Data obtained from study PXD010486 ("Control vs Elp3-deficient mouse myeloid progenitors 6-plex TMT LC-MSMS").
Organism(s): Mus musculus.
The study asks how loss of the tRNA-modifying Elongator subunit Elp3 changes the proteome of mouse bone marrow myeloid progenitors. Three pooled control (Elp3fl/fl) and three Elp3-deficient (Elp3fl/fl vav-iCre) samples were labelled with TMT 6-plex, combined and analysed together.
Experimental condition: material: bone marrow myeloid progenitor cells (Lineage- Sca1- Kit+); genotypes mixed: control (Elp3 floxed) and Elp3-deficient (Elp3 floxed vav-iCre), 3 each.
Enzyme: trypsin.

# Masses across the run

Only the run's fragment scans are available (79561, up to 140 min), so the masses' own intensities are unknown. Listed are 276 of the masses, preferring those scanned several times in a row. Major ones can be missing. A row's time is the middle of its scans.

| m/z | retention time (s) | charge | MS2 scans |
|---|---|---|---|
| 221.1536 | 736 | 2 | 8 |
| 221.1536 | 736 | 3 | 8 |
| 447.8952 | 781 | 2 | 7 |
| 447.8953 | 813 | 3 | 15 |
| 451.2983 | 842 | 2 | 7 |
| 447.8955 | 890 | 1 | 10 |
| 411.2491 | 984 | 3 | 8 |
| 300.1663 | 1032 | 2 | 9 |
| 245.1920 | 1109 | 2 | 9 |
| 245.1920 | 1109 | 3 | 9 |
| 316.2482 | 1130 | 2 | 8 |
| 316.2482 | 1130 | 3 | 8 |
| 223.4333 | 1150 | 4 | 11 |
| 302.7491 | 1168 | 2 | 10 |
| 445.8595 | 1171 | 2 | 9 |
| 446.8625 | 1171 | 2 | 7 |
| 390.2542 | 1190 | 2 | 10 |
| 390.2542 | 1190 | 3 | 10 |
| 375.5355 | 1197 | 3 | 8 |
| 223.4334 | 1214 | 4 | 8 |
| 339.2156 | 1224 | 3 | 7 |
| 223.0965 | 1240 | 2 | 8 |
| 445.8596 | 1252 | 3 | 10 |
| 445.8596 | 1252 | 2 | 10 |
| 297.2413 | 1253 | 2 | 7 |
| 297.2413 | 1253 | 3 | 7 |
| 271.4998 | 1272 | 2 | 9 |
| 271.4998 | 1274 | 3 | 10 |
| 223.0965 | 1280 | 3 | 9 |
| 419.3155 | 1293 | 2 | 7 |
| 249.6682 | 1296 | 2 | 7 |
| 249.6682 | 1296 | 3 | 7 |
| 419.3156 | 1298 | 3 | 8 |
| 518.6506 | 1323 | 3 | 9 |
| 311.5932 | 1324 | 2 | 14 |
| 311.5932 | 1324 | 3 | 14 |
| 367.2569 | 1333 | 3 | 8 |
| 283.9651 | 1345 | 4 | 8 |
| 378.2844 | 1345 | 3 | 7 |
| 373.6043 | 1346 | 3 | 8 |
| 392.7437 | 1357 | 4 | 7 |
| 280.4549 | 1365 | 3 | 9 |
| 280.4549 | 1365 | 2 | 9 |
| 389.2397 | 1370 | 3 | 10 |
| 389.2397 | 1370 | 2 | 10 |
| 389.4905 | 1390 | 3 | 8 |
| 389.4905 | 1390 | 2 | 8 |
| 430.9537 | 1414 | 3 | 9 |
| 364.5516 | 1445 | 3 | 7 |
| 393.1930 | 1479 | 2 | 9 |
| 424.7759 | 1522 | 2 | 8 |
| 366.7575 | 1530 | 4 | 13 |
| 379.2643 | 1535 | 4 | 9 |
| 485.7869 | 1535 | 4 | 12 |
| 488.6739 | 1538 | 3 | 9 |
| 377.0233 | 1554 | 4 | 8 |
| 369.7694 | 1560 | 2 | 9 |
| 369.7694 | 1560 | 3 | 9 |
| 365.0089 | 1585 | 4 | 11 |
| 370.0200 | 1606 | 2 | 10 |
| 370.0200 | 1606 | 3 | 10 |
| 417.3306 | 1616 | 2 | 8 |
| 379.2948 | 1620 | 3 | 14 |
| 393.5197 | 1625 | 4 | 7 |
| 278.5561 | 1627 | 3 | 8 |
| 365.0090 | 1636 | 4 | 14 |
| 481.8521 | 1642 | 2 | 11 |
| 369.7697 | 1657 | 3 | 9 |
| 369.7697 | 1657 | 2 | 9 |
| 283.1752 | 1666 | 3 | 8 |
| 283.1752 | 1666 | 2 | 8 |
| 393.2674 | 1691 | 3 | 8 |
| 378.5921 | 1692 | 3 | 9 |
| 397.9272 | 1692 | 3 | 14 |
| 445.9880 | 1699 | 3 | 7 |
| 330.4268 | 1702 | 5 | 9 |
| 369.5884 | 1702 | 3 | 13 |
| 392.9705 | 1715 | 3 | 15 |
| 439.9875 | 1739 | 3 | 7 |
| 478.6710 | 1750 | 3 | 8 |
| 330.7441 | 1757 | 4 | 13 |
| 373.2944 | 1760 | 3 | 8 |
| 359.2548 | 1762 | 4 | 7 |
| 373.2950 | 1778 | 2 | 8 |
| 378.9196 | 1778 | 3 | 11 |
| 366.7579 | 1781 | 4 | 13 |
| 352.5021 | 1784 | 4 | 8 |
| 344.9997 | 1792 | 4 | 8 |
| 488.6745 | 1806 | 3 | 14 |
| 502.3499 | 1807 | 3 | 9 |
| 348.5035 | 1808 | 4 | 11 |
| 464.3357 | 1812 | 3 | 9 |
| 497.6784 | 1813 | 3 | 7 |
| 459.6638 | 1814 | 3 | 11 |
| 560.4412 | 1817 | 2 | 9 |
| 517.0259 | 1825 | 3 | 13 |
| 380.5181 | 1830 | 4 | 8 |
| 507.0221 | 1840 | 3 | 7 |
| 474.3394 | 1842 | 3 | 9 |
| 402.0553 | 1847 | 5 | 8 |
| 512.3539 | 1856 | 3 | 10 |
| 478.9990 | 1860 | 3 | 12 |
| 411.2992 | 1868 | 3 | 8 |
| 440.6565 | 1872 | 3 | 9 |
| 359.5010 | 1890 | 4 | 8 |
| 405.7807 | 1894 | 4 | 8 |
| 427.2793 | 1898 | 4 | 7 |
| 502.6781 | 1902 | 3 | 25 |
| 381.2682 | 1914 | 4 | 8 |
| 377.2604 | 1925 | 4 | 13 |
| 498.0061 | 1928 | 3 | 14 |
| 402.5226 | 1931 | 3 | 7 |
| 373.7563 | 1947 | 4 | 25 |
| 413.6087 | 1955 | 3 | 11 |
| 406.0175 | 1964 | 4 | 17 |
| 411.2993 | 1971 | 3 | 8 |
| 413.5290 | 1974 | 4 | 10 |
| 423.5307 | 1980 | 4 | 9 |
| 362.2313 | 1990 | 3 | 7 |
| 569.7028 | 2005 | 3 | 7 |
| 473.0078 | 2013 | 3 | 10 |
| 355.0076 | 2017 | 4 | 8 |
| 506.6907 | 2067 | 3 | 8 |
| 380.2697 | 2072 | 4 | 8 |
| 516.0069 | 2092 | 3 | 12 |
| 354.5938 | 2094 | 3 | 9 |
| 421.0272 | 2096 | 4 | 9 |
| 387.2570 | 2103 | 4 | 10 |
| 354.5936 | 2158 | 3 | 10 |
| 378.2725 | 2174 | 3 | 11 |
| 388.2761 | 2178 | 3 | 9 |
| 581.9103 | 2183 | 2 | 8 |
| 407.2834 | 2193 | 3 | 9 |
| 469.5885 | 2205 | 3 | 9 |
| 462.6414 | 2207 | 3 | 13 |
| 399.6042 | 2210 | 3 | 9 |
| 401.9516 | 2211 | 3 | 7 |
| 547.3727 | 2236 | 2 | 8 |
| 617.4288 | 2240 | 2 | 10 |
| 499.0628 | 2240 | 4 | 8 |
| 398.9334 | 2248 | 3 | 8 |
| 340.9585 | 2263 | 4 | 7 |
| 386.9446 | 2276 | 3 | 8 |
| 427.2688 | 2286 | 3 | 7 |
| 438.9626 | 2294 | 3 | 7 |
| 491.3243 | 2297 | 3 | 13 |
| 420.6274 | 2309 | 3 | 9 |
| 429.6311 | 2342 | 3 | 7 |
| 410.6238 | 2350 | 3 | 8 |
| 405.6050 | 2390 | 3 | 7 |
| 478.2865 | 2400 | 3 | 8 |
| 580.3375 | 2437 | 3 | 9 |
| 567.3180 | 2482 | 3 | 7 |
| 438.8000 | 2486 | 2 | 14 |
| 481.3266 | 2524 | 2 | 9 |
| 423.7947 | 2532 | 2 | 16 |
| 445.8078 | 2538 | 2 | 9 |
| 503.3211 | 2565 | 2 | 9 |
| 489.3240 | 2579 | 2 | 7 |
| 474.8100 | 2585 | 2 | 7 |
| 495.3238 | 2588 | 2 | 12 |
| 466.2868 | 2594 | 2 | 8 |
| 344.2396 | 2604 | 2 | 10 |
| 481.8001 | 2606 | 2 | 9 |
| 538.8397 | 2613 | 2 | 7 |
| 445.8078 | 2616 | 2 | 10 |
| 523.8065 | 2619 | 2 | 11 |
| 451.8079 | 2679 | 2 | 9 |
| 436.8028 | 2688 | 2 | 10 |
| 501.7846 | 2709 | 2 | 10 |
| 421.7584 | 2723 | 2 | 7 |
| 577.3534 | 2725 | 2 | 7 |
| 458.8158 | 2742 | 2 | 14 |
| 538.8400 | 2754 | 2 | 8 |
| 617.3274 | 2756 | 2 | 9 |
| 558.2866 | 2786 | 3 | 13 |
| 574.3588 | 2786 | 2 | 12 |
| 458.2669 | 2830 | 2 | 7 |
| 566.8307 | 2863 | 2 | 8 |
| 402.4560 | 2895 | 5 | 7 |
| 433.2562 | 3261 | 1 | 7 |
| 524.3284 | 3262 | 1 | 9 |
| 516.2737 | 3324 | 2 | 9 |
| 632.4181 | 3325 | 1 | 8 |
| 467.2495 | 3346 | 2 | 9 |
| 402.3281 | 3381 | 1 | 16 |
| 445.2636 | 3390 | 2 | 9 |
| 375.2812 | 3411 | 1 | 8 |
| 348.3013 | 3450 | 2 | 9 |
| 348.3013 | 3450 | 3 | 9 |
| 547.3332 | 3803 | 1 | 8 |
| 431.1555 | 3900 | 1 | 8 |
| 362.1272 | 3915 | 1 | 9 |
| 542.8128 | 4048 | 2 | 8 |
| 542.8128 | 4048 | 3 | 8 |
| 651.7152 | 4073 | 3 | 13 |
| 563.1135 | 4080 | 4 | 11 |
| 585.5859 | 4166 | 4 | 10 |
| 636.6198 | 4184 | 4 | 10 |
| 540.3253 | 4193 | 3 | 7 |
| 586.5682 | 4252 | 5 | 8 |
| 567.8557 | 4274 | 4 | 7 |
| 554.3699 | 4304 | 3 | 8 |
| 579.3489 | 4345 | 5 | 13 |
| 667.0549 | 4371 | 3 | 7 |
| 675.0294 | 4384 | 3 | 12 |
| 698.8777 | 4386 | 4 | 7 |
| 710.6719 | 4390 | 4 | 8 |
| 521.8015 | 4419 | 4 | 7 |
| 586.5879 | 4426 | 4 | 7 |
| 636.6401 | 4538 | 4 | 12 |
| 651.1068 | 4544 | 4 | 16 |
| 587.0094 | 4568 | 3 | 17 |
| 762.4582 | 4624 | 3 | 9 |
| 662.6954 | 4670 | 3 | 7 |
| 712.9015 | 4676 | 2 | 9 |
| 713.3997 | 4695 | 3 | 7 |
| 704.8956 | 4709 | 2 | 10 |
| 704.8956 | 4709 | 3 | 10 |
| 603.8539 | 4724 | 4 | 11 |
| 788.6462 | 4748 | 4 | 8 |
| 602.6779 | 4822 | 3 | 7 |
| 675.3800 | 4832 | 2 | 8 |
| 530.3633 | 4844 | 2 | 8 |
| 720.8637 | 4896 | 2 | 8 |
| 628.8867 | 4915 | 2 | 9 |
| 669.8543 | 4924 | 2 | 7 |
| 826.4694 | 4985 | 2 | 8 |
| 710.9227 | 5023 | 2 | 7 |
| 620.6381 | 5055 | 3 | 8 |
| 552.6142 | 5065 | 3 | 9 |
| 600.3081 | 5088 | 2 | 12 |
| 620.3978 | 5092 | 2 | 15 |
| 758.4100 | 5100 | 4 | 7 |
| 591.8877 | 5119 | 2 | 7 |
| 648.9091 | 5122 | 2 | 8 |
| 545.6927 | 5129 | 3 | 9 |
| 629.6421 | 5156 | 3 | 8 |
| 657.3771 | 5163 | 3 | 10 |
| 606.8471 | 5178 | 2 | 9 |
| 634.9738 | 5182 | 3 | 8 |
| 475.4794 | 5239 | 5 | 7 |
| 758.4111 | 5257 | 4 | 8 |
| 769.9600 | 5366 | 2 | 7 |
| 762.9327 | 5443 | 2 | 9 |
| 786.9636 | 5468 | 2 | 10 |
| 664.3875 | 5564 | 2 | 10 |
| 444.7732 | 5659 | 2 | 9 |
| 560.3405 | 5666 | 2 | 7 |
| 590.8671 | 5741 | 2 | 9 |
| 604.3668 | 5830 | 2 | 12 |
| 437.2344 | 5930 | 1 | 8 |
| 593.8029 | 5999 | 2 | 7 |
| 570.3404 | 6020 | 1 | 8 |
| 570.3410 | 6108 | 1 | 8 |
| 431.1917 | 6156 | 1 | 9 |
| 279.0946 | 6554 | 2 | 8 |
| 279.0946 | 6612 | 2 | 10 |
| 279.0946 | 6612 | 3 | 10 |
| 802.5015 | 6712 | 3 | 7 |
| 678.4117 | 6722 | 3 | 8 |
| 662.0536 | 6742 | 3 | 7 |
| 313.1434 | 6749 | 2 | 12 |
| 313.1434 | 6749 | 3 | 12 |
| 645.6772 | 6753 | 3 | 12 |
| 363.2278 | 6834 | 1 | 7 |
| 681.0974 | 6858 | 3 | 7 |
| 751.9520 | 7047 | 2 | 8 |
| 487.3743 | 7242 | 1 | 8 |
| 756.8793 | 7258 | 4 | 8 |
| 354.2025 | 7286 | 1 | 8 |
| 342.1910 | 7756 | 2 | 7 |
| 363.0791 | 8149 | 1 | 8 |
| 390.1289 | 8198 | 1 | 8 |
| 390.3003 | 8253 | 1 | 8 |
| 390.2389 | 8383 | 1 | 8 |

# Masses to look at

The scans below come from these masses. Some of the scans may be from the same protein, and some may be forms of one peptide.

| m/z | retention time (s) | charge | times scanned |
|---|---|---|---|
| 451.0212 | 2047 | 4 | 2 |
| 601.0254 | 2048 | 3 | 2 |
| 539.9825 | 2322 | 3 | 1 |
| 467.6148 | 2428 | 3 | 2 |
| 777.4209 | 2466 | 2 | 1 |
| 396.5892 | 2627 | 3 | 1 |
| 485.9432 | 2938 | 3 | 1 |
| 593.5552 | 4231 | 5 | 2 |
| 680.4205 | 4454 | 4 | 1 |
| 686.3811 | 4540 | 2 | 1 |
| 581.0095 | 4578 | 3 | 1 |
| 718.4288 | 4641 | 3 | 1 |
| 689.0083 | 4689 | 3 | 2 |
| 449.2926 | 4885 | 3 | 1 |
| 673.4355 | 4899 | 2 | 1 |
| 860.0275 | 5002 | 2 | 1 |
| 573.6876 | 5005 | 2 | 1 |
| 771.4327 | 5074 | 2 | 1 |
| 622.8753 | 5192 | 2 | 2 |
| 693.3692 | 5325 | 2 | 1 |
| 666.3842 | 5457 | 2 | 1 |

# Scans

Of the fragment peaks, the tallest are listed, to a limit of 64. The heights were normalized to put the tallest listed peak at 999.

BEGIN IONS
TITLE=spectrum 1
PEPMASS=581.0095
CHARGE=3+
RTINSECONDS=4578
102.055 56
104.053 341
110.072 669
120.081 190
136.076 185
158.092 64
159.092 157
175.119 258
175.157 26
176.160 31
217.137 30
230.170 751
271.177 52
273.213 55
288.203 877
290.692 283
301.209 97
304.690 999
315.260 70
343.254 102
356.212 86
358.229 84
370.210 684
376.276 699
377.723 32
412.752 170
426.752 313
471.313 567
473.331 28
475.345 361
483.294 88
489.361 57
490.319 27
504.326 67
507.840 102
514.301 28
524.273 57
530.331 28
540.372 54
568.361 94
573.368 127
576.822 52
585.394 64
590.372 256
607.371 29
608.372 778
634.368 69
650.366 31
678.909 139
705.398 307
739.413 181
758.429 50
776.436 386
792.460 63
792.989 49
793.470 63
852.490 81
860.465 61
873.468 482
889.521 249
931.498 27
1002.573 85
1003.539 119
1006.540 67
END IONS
Best candidate: (tmt)-LQHMILADDVK(tmt) (confidence 0.99)
From: N-acylneuraminate-9-phosphatase (Nanp, Q9CPT3)
Peak assignments: {"y1 +K(tmt)": 376.276, "y2 +V": 475.345, "y3 +D": 590.372, "y4 +D": 705.398, "y5 +A": 776.436, "y6 +L": 889.521, "b1 +(tmt)-L": 343.254, "b2 +Q": 471.313, "b3 +H": 608.372, "b3²⁺": 304.690, "b4 +M": 739.413, "b4²⁺": 370.210, "b5 +I": 852.490, "b5²⁺": 426.752, "b6²⁺ +L": 483.294, "y5-H2O": 758.429, "a1": 315.260, "M immonium": 104.053, "H immonium": 110.072, "tag ion": 230.170}

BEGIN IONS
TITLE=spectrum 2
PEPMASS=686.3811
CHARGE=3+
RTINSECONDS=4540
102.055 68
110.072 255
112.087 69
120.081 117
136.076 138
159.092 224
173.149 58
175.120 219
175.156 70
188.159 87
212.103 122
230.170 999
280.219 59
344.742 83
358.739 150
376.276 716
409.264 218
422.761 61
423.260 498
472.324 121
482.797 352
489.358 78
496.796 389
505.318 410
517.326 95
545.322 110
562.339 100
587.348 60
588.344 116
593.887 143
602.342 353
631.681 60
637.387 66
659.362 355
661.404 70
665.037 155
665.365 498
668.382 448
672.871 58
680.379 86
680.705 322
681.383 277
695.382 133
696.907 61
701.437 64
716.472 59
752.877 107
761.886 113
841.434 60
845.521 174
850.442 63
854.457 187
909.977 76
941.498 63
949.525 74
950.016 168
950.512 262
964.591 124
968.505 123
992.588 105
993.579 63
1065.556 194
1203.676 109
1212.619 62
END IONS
Best candidate: (tmt)-K(tmt)EEFPNWYEK(tmt) (confidence 0.99)
From: Tyrosine-protein kinase BAZ1B (Baz1b, Q9Z277)
Peak assignments: {"y1 +K(tmt)": 376.276, "y2 +E": 505.318, "y3 +Y": 668.382, "y4 +W": 854.457, "y5 +N": 968.505, "y6 +P": 1065.556, "y7 +F": 1212.619, "b2 +(tmt)-K(tmt)E": 716.472, "b2²⁺": 358.739, "b3 +E": 845.521, "b3²⁺": 423.260, "b4 +F": 992.588, "b4²⁺": 496.796, "b5²⁺ +P": 545.322, "b6 +N": 1203.676, "b6²⁺": 602.342, "b7²⁺ +W": 695.382, "b9²⁺ +YE": 841.434, "a4": 964.591, "p-H2O³⁺": 680.379, "p-NH3³⁺": 680.705, "internal-PN": 212.103, "E immonium": 102.055, "F immonium": 120.081, "Y immonium": 136.076, "W immonium": 159.092, "tag ion": 230.170}

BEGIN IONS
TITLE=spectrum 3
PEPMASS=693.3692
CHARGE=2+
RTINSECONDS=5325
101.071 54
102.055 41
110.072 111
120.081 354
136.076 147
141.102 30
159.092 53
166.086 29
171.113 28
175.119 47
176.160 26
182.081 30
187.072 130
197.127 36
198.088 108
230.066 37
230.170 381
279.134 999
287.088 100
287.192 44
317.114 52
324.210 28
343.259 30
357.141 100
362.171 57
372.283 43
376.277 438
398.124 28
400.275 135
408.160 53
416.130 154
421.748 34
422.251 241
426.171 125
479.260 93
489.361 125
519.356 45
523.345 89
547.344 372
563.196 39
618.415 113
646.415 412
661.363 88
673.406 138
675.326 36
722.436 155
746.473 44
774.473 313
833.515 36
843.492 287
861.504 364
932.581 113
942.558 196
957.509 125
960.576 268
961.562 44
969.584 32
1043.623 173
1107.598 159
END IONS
Best candidate: (tmt)-GIFVQSVM(ox)PY (confidence 0.99)
From: Very-long-chain 3-oxoacyl-CoA reductase (Hsd17b12, O70503)
Peak assignments: {"y1 +Y": 182.081, "y2 +P": 279.134, "y3 +M(ox)": 426.171, "b1 +(tmt)-G": 287.192, "b2 +I": 400.275, "b3 +F": 547.344, "b4 +V": 646.415, "b5 +Q": 774.473, "b6 +S": 861.504, "b7 +V": 960.576, "b8 +M(ox)": 1107.598, "y3-CH4SO": 362.171, "y3-H2O": 408.160, "b6-H2O": 843.492, "b7-H2O": 942.558, "a2": 372.283, "a3": 519.356, "a4": 618.415, "a5": 746.473, "a6": 833.515, "a7": 932.581, "Q immonium": 101.071, "F immonium": 120.081, "Y immonium": 136.076, "tag ion": 230.170}

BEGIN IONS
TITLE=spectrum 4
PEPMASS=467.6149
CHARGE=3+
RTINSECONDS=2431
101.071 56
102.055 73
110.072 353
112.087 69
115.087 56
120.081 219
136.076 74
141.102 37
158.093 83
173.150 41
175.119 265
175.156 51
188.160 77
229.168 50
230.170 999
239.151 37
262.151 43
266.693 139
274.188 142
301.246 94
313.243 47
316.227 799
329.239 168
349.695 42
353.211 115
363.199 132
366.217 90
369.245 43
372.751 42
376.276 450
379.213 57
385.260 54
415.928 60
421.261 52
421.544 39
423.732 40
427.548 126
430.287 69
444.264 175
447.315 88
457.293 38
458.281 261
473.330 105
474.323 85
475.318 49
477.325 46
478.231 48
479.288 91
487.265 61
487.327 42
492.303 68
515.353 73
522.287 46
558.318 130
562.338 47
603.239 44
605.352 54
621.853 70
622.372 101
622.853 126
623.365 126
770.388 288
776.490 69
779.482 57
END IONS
Best candidate: (tmt)-VDNPDVRK(tmt) (confidence 0.98)
From: Hepatoma-derived growth factor-related protein 2 (Hdgfl2, Q3UMU9)
Peak assignments: {"y1 +K(tmt)": 376.276, "y2²⁺ +R": 266.693, "y3²⁺ +V": 316.227, "y6²⁺ +NPD": 479.288, "b1 +(tmt)-V": 329.239, "b2 +D": 444.264, "b5 +NPD": 770.388, "y2-NH3": 515.353, "a1": 301.246, "R-NH3 immonium": 112.087, "tag ion": 230.170}

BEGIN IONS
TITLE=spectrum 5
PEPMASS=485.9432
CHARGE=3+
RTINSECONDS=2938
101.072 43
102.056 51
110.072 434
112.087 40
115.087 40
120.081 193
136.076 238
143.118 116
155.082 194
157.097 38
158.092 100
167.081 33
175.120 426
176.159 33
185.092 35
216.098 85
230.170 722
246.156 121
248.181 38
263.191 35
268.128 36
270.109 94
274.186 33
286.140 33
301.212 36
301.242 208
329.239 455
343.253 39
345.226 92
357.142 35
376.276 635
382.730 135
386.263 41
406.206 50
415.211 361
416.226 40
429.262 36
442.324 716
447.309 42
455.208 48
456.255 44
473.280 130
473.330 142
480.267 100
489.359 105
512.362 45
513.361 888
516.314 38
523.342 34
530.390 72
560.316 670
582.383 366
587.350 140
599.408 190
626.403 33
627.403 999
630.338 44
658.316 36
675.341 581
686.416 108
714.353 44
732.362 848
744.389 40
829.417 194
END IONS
Best candidate: (tmt)-VLANPGN(deam)SQVAR (confidence 0.99)
From: Importin subunit beta-1 (Kpnb1, P70168)
Peak assignments: {"y1 +R": 175.120, "y2 +A": 246.156, "y3 +V": 345.226, "y4 +Q": 473.280, "y5 +S": 560.316, "y6 +N(deam)": 675.341, "y7 +G": 732.362, "y8 +P": 829.417, "y8²⁺": 415.211, "b1 +(tmt)-V": 329.239, "b2 +L": 442.324, "b3 +A": 513.361, "b4 +N": 627.403, "y1-NH3": 158.092, "y4-NH3": 456.255, "y6-NH3": 658.316, "y7-H2O": 714.353, "y8-H2O²⁺": 406.206, "a1": 301.242, "a4": 599.408, "p-NH3³⁺": 480.267, "internal-PG": 155.082, "internal-SQ": 216.098, "internal-PGN(deam)": 270.109, "internal-PGN(deam)S": 357.142, "Q immonium": 101.072, "R-NH3 immonium": 112.087, "tag ion": 230.170}

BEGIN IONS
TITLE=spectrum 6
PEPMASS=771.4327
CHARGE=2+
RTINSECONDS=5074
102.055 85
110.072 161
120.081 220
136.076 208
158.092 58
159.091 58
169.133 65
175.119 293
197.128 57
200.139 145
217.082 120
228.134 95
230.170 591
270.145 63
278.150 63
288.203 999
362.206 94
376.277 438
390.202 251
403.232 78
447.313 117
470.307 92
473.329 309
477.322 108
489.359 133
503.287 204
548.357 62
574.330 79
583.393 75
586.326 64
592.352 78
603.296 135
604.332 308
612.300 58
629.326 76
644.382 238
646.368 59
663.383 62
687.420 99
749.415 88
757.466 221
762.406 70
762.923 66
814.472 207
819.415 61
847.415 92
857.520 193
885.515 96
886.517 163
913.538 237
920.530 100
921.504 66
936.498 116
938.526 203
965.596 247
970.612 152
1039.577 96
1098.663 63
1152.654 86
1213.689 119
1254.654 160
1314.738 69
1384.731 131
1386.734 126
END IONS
Best candidate: (tmt)-C(cam)LTPLVPEDLR (confidence 0.99)
From: Double-strand-break repair protein rad21 homolog (Rad21, Q61550)
Peak assignments: {"y1 +R": 175.119, "y2 +L": 288.203, "y3 +D": 403.232, "y5 +PE": 629.326, "y8 +PLV": 938.526, "y9 +T": 1039.577, "y10 +L": 1152.654, "b1 +(tmt)-C(cam)": 390.202, "b2 +L": 503.287, "b3 +T": 604.332, "b5 +PL": 814.472, "b6 +V": 913.538, "b9 +PED": 1254.654, "y1-NH3": 158.092, "y5-NH3": 612.300, "y8-H2O": 920.530, "y8-NH3": 921.504, "b3-H2O": 586.326, "a1": 362.206, "p-NH3²⁺": 762.923, "E immonium": 102.055, "tag ion": 230.170}

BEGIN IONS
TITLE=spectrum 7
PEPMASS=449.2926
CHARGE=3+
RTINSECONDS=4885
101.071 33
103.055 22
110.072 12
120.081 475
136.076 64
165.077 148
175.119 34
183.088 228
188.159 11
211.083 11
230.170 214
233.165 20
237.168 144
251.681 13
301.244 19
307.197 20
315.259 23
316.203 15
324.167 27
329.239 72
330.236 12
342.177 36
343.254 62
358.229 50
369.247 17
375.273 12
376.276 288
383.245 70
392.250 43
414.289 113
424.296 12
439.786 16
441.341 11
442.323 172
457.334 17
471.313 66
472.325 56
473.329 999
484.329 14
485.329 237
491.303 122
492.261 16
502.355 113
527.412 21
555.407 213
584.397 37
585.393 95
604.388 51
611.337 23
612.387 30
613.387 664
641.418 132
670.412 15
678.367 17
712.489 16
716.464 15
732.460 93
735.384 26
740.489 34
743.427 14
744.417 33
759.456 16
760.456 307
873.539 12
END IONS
Best candidate: (tmt)-LAAQFIPK(tmt) (confidence 0.99)
From: Apoptosis inhibitor 5 (Api5, O35841)
Peak assignments: {"y1 +K(tmt)": 376.276, "y2 +P": 473.329, "y2²⁺": 237.168, "b1 +(tmt)-L": 343.254, "b2 +A": 414.289, "b3 +A": 485.329, "b4 +Q": 613.387, "b5 +F": 760.456, "b6 +I": 873.539, "b5-NH3": 743.427, "a1": 315.259, "a3": 457.334, "a4": 585.393, "a5": 732.460, "Q immonium": 101.071, "F immonium": 120.081, "tag ion": 230.170}

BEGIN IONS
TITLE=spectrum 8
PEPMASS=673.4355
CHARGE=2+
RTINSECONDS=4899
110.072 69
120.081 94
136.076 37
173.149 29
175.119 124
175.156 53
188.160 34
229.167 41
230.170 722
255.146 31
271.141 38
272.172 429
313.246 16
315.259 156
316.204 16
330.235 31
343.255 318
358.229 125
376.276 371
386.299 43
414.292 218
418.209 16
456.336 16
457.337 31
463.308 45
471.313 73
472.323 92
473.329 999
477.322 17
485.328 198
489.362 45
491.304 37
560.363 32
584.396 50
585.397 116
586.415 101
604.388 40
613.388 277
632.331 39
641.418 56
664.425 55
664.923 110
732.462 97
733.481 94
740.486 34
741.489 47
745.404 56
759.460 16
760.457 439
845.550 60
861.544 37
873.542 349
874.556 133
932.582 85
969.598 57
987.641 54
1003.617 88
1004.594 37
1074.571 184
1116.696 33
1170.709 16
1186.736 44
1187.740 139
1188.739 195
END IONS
The same neutral mass as scan 7, at another charge and at about the same time. Recurring here: scan 7's b1, b2, b3, b4, b5, b6, y1 and y2.
Best candidate: (tmt)-LAAQFIPK(tmt) (confidence 0.99)
From: Apoptosis inhibitor 5 (Api5, O35841)
Peak assignments: {"y1 +K(tmt)": 376.276, "y2 +P": 473.329, "y3 +I": 586.415, "y4 +F": 733.481, "y5 +Q": 861.544, "y6 +A": 932.582, "y7 +A": 1003.617, "b1 +(tmt)-L": 343.255, "b2 +A": 414.292, "b3 +A": 485.328, "b4 +Q": 613.388, "b5 +F": 760.457, "b6 +I": 873.542, "a1": 315.259, "a2": 386.299, "a3": 457.337, "a4": 585.397, "a5": 732.462, "a6": 845.550, "p-H2O²⁺": 664.425, "p-NH3²⁺": 664.923, "internal-AAQ": 271.141, "internal-AAQF": 418.209, "F immonium": 120.081, "tag ion": 230.170}
Apparently also in the isolation window: (tmt)-QILGVIDK(tmt) (2+, m/z 672.44): b2 471.313, y2 491.304, b3 584.396, y3 604.388, b4 641.418, b5 740.486

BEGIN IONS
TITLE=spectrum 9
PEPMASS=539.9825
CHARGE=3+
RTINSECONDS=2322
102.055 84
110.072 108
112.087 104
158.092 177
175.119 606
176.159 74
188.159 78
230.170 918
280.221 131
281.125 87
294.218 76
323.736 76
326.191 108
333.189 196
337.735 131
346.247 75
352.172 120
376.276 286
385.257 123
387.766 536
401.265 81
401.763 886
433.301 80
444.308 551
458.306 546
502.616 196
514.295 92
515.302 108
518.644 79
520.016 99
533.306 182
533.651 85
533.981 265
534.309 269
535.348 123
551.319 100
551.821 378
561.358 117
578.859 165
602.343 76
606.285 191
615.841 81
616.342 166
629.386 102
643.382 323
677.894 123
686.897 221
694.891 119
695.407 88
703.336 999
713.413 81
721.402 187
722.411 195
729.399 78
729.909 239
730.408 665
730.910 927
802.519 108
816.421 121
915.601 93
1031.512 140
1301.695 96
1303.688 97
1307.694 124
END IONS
Best candidate: (tmt)-K(tmt)SQLPGSESAR (confidence 0.99)
From: Hepatoma-derived growth factor-related protein 2 (Hdgfl2, Q3UMU9)
Peak assignments: {"y1 +R": 175.119, "y3 +SA": 333.189, "y6 +GSE": 606.285, "y7 +P": 703.336, "y7²⁺": 352.172, "y8 +L": 816.421, "y10 +SQ": 1031.512, "b1²⁺ +(tmt)-K(tmt)": 294.218, "b2²⁺ +S": 337.735, "b3 +Q": 802.519, "b3²⁺": 401.763, "b4 +L": 915.601, "b4²⁺": 458.306, "b6²⁺ +PG": 535.348, "b7²⁺ +S": 578.859, "b8²⁺ +E": 643.382, "b9²⁺ +S": 686.897, "b10²⁺ +A": 722.411, "y1-NH3": 158.092, "b9-H2O²⁺": 677.894, "b10-H2O²⁺": 713.413, "p-H2O³⁺": 533.981, "p-NH3³⁺": 534.309, "E immonium": 102.055, "R-NH3 immonium": 112.087, "tag ion": 230.170}

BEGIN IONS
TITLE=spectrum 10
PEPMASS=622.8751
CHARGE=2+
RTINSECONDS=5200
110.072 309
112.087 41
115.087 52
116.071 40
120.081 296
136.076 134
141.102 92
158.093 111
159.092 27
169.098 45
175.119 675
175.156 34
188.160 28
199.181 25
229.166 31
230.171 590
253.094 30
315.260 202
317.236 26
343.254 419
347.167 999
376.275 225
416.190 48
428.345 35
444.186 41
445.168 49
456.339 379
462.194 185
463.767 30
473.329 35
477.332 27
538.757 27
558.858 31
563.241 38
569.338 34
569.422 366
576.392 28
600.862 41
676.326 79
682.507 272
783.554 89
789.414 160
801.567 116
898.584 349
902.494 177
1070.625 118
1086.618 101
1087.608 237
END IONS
Best candidate: (tmt)-LLLLTN(deam)GDR (confidence 0.99)
From: N-acylneuraminate-9-phosphatase (Nanp, Q9CPT3)
Peak assignments: {"y1 +R": 175.119, "y3 +GD": 347.167, "y4 +N(deam)": 462.194, "y5 +T": 563.241, "y6 +L": 676.326, "y7 +L": 789.414, "y8 +L": 902.494, "b1 +(tmt)-L": 343.254, "b2 +L": 456.339, "b3 +L": 569.422, "b4 +L": 682.507, "b5 +T": 783.554, "b6 +N(deam)": 898.584, "b8 +GD": 1070.625, "y1-NH3": 158.093, "y4-H2O": 444.186, "y4-NH3": 445.168, "a1": 315.260, "a2": 428.345, "R-NH3 immonium": 112.087, "tag ion": 230.171}

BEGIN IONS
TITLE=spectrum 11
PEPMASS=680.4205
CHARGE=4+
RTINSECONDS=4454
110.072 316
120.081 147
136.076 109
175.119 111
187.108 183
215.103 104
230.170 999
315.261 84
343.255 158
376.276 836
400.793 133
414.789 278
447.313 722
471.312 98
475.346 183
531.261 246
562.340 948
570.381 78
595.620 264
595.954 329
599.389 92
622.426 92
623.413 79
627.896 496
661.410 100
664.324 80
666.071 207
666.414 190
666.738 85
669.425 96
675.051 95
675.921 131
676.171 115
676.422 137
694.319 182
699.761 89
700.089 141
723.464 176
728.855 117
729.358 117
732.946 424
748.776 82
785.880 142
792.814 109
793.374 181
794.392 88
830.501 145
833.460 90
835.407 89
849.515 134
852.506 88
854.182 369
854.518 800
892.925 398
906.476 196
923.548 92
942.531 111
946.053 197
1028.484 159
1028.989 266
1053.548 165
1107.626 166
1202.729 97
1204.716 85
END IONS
Best candidate: (tmt)-IQK(tmt)PTLDK(tmt)PSAETFVK(tmt) (confidence 0.99)
From: Very-long-chain 3-oxoacyl-CoA reductase (Hsd17b12, O70503)
Peak assignments: {"y1 +K(tmt)": 376.276, "y2 +V": 475.346, "y4 +TF": 723.464, "y5 +E": 852.506, "y6 +A": 923.548, "y8 +PS": 1107.626, "y9²⁺ +K(tmt)": 732.946, "y13²⁺": 946.053, "y15³⁺ +QK(tmt)": 792.814, "b1 +(tmt)-I": 343.255, "b2 +Q": 471.312, "b3²⁺ +K(tmt)": 414.789, "b6²⁺ +PTL": 570.381, "b7²⁺ +D": 627.896, "b10³⁺ +K(tmt)PS": 599.389, "b12³⁺ +AE": 666.071, "b13³⁺ +T": 699.761, "b14³⁺ +F": 748.776, "a1": 315.261, "p-H2O⁴⁺": 675.921, "p-NH3⁴⁺": 676.171, "F immonium": 120.081, "tag ion": 230.170, "p-NH3⁴⁺ iso1": 676.422, "b13³⁺ iso1": 700.089}

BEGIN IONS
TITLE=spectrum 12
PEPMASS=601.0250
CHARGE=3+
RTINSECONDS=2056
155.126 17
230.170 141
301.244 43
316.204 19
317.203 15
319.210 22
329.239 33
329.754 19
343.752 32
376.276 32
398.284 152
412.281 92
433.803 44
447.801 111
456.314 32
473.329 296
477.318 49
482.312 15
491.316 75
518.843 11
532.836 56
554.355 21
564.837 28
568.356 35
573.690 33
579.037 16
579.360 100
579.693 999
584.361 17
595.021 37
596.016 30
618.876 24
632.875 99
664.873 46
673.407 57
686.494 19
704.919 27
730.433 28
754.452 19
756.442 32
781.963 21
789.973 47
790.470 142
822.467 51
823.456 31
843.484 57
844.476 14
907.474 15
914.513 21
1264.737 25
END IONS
Best candidate: (tmt)-VK(tmt)HASM(ox)AEPK(tmt) (confidence 0.99)
From: Beta-2-microglobulin (B2m, P01887)
Peak assignments: {"y1 +K(tmt)": 376.276, "y2 +P": 473.329, "y4 +AE": 673.407, "y6 +SM(ox)": 907.474, "b1 +(tmt)-V": 329.239, "b2 +K(tmt)": 686.494, "b2²⁺": 343.752, "b3²⁺ +H": 412.281, "b4²⁺ +A": 447.801, "b5²⁺ +S": 491.316, "b6²⁺ +M(ox)": 564.837, "b8²⁺ +AE": 664.873, "y3-H2O": 584.361, "y5-CH4SO": 756.442, "y7-CH4SO": 914.513, "b5-H2O²⁺": 482.312, "b8-CH4SO": 1264.737, "a1": 301.244, "p-CH4SO³⁺": 579.693, "p-H2O³⁺": 595.021, "tag ion": 230.170}

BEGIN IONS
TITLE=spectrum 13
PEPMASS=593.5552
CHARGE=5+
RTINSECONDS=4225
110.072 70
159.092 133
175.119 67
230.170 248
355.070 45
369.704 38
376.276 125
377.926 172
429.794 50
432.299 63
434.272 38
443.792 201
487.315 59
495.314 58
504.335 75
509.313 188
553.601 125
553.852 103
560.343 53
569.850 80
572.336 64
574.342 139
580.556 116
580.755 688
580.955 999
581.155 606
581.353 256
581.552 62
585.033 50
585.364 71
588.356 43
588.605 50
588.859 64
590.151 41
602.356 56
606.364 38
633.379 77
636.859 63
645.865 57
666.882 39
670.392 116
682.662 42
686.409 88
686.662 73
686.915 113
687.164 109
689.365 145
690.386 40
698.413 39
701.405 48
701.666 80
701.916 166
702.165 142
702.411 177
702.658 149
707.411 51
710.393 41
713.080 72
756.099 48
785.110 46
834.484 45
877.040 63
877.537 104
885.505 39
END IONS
Best candidate: (tmt)-GLSSDTK(tmt)PM(ox)VNLDK(tmt)LK(tmt)ER (confidence 0.90)
From: SAP domain-containing ribonucleoprotein (Sarnp, Q9D1J3)
Peak assignments: {"y1 +R": 175.119, "y5³⁺": 377.926, "y11³⁺": 606.364, "b3 +(tmt)-GLS": 487.315, "b4 +S": 574.342, "b5 +D": 689.365, "p-CH4SO⁵⁺": 580.755, "p-NH3⁵⁺": 590.151, "tag ion": 230.170, "p-CH4SO⁵⁺ iso1": 580.955, "p-CH4SO⁵⁺ iso2": 581.155, "p-CH4SO⁵⁺ iso3": 581.353}

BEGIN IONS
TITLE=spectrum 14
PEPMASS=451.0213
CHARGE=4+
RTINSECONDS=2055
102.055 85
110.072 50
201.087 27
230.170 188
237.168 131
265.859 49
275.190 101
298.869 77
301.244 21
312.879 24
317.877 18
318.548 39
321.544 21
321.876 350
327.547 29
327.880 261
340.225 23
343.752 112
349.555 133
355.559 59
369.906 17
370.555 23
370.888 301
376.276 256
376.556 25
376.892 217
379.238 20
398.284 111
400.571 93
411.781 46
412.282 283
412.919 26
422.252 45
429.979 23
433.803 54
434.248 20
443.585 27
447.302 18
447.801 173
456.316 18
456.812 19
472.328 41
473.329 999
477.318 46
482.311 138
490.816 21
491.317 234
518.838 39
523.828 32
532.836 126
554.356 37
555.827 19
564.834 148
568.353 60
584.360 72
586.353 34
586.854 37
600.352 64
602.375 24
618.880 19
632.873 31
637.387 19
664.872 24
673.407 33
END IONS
Same neutral mass as scan 12, at another charge and at about the same time. Recurring here: that scan's b3²⁺, b4²⁺, b5²⁺, b6²⁺, b8²⁺, y1, y2 and y4.
Best candidate: (tmt)-VK(tmt)HASM(ox)AEPK(tmt) (confidence 0.99)
From: Beta-2-microglobulin (B2m, P01887)
Peak assignments: {"y1 +K(tmt)": 376.276, "y2 +P": 473.329, "y2²⁺": 237.168, "y3 +E": 602.375, "y4 +A": 673.407, "b2²⁺ +(tmt)-VK(tmt)": 343.752, "b3²⁺ +H": 412.282, "b3³⁺": 275.190, "b4²⁺ +A": 447.801, "b4³⁺": 298.869, "b5²⁺ +S": 491.317, "b5³⁺": 327.880, "b6²⁺ +M(ox)": 564.834, "b6³⁺": 376.892, "b7²⁺ +A": 600.352, "b7³⁺": 400.571, "b8²⁺ +E": 664.872, "b8³⁺": 443.585, "y3-H2O": 584.360, "b5-H2O²⁺": 482.311, "b6-H2O²⁺": 555.827, "a1": 301.244, "internal-AE": 201.087, "E immonium": 102.055, "H immonium": 110.072, "tag ion": 230.170}

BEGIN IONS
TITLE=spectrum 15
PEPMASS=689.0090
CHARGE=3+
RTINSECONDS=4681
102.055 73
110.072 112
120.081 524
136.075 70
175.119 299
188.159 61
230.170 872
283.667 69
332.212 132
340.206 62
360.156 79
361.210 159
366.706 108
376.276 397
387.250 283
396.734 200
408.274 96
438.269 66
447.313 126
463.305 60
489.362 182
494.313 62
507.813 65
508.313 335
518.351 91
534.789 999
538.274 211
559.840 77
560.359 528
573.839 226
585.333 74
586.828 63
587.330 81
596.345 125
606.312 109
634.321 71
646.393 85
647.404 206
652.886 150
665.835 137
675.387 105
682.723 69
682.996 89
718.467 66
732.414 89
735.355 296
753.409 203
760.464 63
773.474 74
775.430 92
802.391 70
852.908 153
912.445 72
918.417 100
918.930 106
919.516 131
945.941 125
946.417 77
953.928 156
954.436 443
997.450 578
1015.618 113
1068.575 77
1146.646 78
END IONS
Best candidate: (tmt)-MTGSEFDFEEMK(tmt)R (confidence 0.99)
From: Rab GDP dissociation inhibitor beta (Gdi2, Q61598)
Peak assignments: {"y1 +R": 175.119, "y3²⁺ +MK(tmt)": 332.212, "y4²⁺ +E": 396.734, "y6 +FE": 1068.575, "y6²⁺": 534.789, "y8²⁺ +FD": 665.835, "y11²⁺ +GSE": 802.391, "y12²⁺ +T": 852.908, "b1 +(tmt)-M": 361.210, "b4 +TGS": 606.312, "b5 +E": 735.355, "b7 +FD": 997.450, "y3-NH3": 646.393, "y4-NH3": 775.430, "E immonium": 102.055, "F immonium": 120.081, "tag ion": 230.170}

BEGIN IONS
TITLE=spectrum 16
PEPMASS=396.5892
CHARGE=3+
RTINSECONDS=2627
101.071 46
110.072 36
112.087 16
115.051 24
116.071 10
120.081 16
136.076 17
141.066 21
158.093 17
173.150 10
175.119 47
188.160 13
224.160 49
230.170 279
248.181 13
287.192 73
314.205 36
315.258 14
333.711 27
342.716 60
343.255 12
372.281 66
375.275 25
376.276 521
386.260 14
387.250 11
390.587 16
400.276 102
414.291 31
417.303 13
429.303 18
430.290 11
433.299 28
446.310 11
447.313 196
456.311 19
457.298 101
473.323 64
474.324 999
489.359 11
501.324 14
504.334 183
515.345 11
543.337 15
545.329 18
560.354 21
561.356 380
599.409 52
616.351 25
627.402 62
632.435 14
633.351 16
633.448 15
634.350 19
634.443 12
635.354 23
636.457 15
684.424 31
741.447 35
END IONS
Best candidate: (tmt)-GILNGQK(tmt) (confidence 0.95)
From: Tyrosine-protein kinase BAZ1B (Baz1b, Q9Z277)
Peak assignments: {"y1 +K(tmt)": 376.276, "y2 +Q": 504.334, "y3 +G": 561.356, "b1 +(tmt)-G": 287.192, "b2 +I": 400.276, "b4 +LN": 627.402, "b5 +G": 684.424, "a2": 372.281, "a4": 599.409, "p-H2O³⁺": 390.587, "Q immonium": 101.071, "tag ion": 230.170}

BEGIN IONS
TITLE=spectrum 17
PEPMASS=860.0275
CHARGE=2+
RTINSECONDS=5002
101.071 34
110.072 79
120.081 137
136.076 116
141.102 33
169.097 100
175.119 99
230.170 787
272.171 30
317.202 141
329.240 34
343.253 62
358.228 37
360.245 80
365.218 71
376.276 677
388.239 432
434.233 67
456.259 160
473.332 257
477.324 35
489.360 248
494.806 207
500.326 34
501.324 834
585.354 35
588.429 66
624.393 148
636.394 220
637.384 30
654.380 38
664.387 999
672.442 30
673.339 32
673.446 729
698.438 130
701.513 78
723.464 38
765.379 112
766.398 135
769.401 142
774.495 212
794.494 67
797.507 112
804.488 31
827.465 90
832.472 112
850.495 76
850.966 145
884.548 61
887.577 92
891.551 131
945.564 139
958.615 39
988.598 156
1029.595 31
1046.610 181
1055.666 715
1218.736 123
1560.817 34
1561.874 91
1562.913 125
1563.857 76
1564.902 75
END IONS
Best candidate: (tmt)-SALYPALTPSIK(tmt) (confidence 0.99)
From: Gag-Pol polyprotein (gag-pro-pol, G4V4Z1)
Peak assignments: {"y1 +K(tmt)": 376.276, "y2 +I": 489.360, "y4 +PS": 673.446, "y5 +T": 774.495, "y6 +L": 887.577, "y7 +A": 958.615, "y8 +P": 1055.666, "y9 +Y": 1218.736, "b1 +(tmt)-S": 317.202, "b2 +A": 388.239, "b3 +L": 501.324, "b4 +Y": 664.387, "b6 +PA": 832.472, "b7 +L": 945.564, "b8 +T": 1046.610, "a2": 360.245, "a3": 473.332, "a4": 636.394, "a6": 804.488, "internal-PA-CO": 141.102, "internal-PA": 169.097, "Y immonium": 136.076, "tag ion": 230.170}

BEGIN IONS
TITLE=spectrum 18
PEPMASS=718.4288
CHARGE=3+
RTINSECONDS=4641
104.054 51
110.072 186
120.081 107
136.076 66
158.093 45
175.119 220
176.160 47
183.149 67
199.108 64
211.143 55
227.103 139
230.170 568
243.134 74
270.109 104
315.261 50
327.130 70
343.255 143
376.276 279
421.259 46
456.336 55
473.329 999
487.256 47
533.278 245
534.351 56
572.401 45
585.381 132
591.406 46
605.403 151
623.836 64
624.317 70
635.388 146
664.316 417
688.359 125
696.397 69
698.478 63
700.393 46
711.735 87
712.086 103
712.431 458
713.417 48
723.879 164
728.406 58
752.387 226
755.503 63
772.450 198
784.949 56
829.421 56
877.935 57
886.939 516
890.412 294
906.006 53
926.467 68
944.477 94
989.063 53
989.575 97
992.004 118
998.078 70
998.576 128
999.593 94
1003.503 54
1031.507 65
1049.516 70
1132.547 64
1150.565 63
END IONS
Best candidate: (tmt)-LLELGPK(tmt)P(ox)EVAQQTR (confidence 0.35)
From: Coatomer subunit alpha (Copa, Q8CIE6), if the peptide is right
Peak assignments: {"y1 +R": 175.119, "y8": 944.477, "y11²⁺ +GPK(tmt)": 728.406, "y12²⁺ +L": 784.949, "y14²⁺ +LE": 906.006, "b1 +(tmt)-L": 343.255, "b2 +L": 456.336, "b3 +E": 585.381, "b7²⁺": 605.403, "y1-NH3": 158.093, "y8-H2O": 926.467, "a1": 315.261, "p-H2O³⁺": 712.431, "tag ion": 230.170}

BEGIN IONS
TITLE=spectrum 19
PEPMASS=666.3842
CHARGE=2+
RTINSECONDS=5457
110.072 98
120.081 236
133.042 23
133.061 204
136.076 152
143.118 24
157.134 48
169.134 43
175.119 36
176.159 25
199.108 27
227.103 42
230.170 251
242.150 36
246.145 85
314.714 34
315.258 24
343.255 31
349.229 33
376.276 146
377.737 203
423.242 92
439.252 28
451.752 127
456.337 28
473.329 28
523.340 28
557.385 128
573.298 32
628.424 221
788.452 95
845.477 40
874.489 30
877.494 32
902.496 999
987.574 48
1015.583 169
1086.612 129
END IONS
Best candidate: (tmt)-LTLAC(cam)GGIALN (confidence 0.99)
From: T-complex protein 1 subunit zeta (Cct6a, P80317)
Peak assignments: {"y1 +N": 133.061, "y2 +L": 246.145, "b1 +(tmt)-L": 343.255, "b3 +TL": 557.385, "b4 +A": 628.424, "b5 +C(cam)": 788.452, "b6 +G": 845.477, "b7 +G": 902.496, "b8 +I": 1015.583, "b9 +A": 1086.612, "a1": 315.258, "internal-GIA": 242.150, "C(cam) immonium": 133.042, "tag ion": 230.170}

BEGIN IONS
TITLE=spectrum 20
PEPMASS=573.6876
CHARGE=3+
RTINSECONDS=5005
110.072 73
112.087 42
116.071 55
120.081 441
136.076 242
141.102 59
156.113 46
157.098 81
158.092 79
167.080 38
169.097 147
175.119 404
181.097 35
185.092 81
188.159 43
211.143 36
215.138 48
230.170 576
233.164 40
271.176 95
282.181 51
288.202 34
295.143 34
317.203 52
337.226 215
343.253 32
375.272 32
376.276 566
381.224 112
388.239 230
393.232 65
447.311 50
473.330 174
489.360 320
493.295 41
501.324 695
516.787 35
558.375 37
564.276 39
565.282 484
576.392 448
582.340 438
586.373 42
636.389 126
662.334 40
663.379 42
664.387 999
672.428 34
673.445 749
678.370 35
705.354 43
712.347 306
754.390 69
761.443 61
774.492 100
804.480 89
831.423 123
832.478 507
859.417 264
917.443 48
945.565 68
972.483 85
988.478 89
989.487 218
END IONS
The same neutral mass as scan 17, at another charge and at about the same time. Shared peaks include that scan's b3, b4, b6, b7, y1, y2, y4 and y5.
Best candidate: (tmt)-SALYPALTPSIK(tmt) (confidence 0.99)
From: Gag-Pol polyprotein (gag-pro-pol, G4V4Z1)
Peak assignments: {"y1 +K(tmt)": 376.276, "y2 +I": 489.360, "y3 +S": 576.392, "y4 +P": 673.445, "y4²⁺": 337.226, "y5 +T": 774.492, "b1 +(tmt)-S": 317.203, "b2 +A": 388.239, "b3 +L": 501.324, "b4 +Y": 664.387, "b5 +P": 761.443, "b6 +A": 832.478, "b7 +L": 945.565, "a3": 473.330, "a4": 636.389, "a6": 804.480, "internal-PA-CO": 141.102, "internal-PS-CO": 157.098, "internal-PS-H2O": 167.080, "internal-PA": 169.097, "internal-PS": 185.092, "internal-LT": 215.138, "internal-PAL": 282.181, "Y immonium": 136.076, "tag ion": 230.170}
Apparently also in the isolation window: (tmt)-YGDFFIR (2+, m/z 573.81): y1 175.119, y2 288.202, b3 565.282, y4 582.340, b4 712.347, y6 754.390, b5 859.417

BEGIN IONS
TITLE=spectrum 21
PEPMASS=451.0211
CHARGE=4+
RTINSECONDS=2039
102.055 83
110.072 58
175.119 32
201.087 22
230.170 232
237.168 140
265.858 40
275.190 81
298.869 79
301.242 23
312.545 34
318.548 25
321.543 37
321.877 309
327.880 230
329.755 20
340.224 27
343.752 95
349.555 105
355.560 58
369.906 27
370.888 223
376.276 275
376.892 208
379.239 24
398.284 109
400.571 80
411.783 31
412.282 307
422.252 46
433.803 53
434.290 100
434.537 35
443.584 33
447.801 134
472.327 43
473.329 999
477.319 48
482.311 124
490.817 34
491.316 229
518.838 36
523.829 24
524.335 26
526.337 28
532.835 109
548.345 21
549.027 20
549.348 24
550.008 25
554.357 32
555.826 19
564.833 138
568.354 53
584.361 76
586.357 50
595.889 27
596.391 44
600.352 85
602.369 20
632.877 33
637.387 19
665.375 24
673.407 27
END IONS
Same precursor as scan 14 and at about the same time. The peaks in common include scan 14's b7²⁺, b7³⁺, b8³⁺, y1, y2, y2²⁺, y3 and y4.
Best candidate: (tmt)-VK(tmt)HASM(ox)AEPK(tmt) (confidence 0.99)
From: Beta-2-microglobulin (B2m, P01887)
Peak assignments: {"y1 +K(tmt)": 376.276, "y2 +P": 473.329, "y2²⁺": 237.168, "y3 +E": 602.369, "y4 +A": 673.407, "b2²⁺ +(tmt)-VK(tmt)": 343.752, "b3²⁺ +H": 412.282, "b3³⁺": 275.190, "b4²⁺ +A": 447.801, "b4³⁺": 298.869, "b5²⁺ +S": 491.316, "b5³⁺": 327.880, "b6²⁺ +M(ox)": 564.833, "b6³⁺": 376.892, "b7²⁺ +A": 600.352, "b7³⁺": 400.571, "b8³⁺ +E": 443.584, "y3-H2O": 584.361, "b5-H2O²⁺": 482.311, "b6-H2O²⁺": 555.826, "a1": 301.242, "internal-AE": 201.087, "E immonium": 102.055, "H immonium": 110.072, "tag ion": 230.170}

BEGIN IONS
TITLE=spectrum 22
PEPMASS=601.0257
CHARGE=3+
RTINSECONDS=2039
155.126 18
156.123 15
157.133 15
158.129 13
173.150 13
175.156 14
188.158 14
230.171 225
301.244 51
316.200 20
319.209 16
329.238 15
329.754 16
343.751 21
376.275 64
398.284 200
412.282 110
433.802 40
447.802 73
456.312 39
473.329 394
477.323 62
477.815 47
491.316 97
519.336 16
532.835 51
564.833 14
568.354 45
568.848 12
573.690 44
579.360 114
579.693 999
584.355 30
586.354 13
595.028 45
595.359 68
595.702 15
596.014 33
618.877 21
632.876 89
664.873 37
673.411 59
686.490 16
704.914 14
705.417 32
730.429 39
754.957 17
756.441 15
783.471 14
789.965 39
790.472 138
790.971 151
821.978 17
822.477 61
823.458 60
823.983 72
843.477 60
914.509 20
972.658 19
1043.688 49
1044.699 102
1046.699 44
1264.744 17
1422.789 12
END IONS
Same neutral mass as scan 21, at another charge and at about the same time. Shared peaks include that scan's b2²⁺, b3²⁺, b4²⁺, b5²⁺, b6²⁺, y1, y2 and y4.
Best candidate: (tmt)-VK(tmt)HASM(ox)AEPK(tmt) (confidence 0.99)
From: Beta-2-microglobulin (B2m, P01887)
Peak assignments: {"y1 +K(tmt)": 376.275, "y2 +P": 473.329, "y4 +AE": 673.411, "b1 +(tmt)-V": 329.238, "b2 +K(tmt)": 686.490, "b2²⁺": 343.751, "b3²⁺ +H": 412.282, "b4²⁺ +A": 447.802, "b5²⁺ +S": 491.316, "b6²⁺ +M(ox)": 564.833, "b8²⁺ +AE": 664.873, "y3-H2O": 584.355, "y5-CH4SO": 756.441, "y6-CH4SO": 843.477, "y7-CH4SO": 914.509, "b8-CH4SO": 1264.744, "a1": 301.244, "p-CH4SO³⁺": 579.693, "tag ion": 230.171}

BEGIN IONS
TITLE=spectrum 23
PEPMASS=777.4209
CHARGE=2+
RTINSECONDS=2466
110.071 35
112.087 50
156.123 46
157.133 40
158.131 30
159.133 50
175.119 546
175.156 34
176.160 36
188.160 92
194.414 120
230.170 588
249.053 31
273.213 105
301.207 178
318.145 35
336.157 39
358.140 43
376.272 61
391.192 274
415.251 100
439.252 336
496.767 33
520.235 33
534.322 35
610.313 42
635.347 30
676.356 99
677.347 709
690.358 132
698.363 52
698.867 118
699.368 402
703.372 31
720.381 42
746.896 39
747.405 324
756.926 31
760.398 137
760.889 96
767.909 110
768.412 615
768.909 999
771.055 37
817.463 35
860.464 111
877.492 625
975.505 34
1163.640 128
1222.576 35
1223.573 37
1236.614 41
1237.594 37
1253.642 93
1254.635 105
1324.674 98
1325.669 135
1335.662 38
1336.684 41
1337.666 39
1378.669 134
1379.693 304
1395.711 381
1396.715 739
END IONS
Best candidate: (tmt)-ANFDK(tmt)ESER (confidence 0.99)
From: Importin subunit beta-1 (Kpnb1, P70168)
Peak assignments: {"y1 +R": 175.119, "y3 +SE": 391.192, "y4 +E": 520.235, "y5 +K(tmt)": 877.492, "y5²⁺": 439.252, "y6²⁺ +D": 496.767, "y8 +NF": 1253.642, "b1 +(tmt)-A": 301.207, "b2 +N": 415.251, "b4 +FD": 677.347, "b6 +K(tmt)E": 1163.640, "b8 +SE": 1379.693, "b8²⁺": 690.358, "y5-NH3": 860.464, "y6-NH3": 975.505, "y8-NH3": 1236.614, "a1": 273.213, "a3": 534.322, "p-H2O²⁺": 768.412, "p-NH3²⁺": 768.909, "R-NH3 immonium": 112.087, "tag ion": 230.170, "y8 iso1": 1254.635}

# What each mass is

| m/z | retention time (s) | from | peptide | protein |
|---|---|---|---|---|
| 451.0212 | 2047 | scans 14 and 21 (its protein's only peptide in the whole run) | (tmt)-VK(tmt)HASM(ox)AEPK(tmt) | B2m (rests on one peptide) |
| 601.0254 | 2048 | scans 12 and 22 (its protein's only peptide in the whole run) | (tmt)-VK(tmt)HASM(ox)AEPK(tmt) | B2m (rests on one peptide) |
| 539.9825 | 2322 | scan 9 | (tmt)-K(tmt)SQLPGSESAR | Hdgfl2 |
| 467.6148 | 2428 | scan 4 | (tmt)-VDNPDVRK(tmt) | Hdgfl2 |
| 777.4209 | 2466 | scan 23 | (tmt)-ANFDK(tmt)ESER | Kpnb1 |
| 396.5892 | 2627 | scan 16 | (tmt)-GILNGQK(tmt) | Baz1b |
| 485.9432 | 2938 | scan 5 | (tmt)-VLANPGN(deam)SQVAR | Kpnb1 |
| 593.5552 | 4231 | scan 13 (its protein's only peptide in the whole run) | (tmt)-GLSSDTK(tmt)PM(ox)VNLDK(tmt)LK(tmt)ER | Sarnp (rests on one peptide) |
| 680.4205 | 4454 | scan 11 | (tmt)-IQK(tmt)PTLDK(tmt)PSAETFVK(tmt) | Hsd17b12 |
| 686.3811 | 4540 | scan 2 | (tmt)-K(tmt)EEFPNWYEK(tmt) | Baz1b |
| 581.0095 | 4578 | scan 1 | (tmt)-LQHMILADDVK(tmt) | Nanp |
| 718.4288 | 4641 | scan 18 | (tmt)-LLELGPK(tmt)P(ox)EVAQQTR (only a guess) | Copa, if the peptide is right |
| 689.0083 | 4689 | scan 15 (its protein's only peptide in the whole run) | (tmt)-MTGSEFDFEEMK(tmt)R | Gdi2 (rests on one peptide) |
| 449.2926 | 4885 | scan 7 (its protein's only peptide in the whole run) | (tmt)-LAAQFIPK(tmt) | Api5 (rests on one peptide) |
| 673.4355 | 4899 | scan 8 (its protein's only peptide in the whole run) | (tmt)-LAAQFIPK(tmt) | Api5 (rests on one peptide) |
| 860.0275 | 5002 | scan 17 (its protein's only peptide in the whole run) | (tmt)-SALYPALTPSIK(tmt) | gag-pro-pol (rests on one peptide) |
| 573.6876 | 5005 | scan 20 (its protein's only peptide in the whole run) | (tmt)-SALYPALTPSIK(tmt) | gag-pro-pol (rests on one peptide) |
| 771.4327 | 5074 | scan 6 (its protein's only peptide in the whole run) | (tmt)-C(cam)LTPLVPEDLR | Rad21 (rests on one peptide) |
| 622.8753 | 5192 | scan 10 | (tmt)-LLLLTN(deam)GDR | Nanp |
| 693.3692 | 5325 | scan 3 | (tmt)-GIFVQSVM(ox)PY | Hsd17b12 |
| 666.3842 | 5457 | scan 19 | (tmt)-LTLAC(cam)GGIALN | Cct6a |

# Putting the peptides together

- Scans 1 and 10: 2 peptides of N-acylneuraminate-9-phosphatase (Nanp, Q9CPT3). These scans cover residues 105-115 and 127-135 of its 248 residues.
- Scans 2 and 16: 2 peptides of Tyrosine-protein kinase BAZ1B (Baz1b, Q9Z277). These scans cover residues 77-86 and 411-417 of its 1479 residues.
- Scans 3 and 11: 2 peptides of Very-long-chain 3-oxoacyl-CoA reductase (Hsd17b12, O70503). These scans cover residues 224-233 and 242-257 of its 312 residues.
- Scans 4 and 9: 2 peptides of Hepatoma-derived growth factor-related protein 2 (Hdgfl2, Q3UMU9). These scans cover residues 411-421 and 484-491 of its 669 residues.
- Scans 5 and 23: 2 peptides of Importin subunit beta-1 (Kpnb1, P70168). These scans cover residues 43-54 and 207-215 of its 876 residues.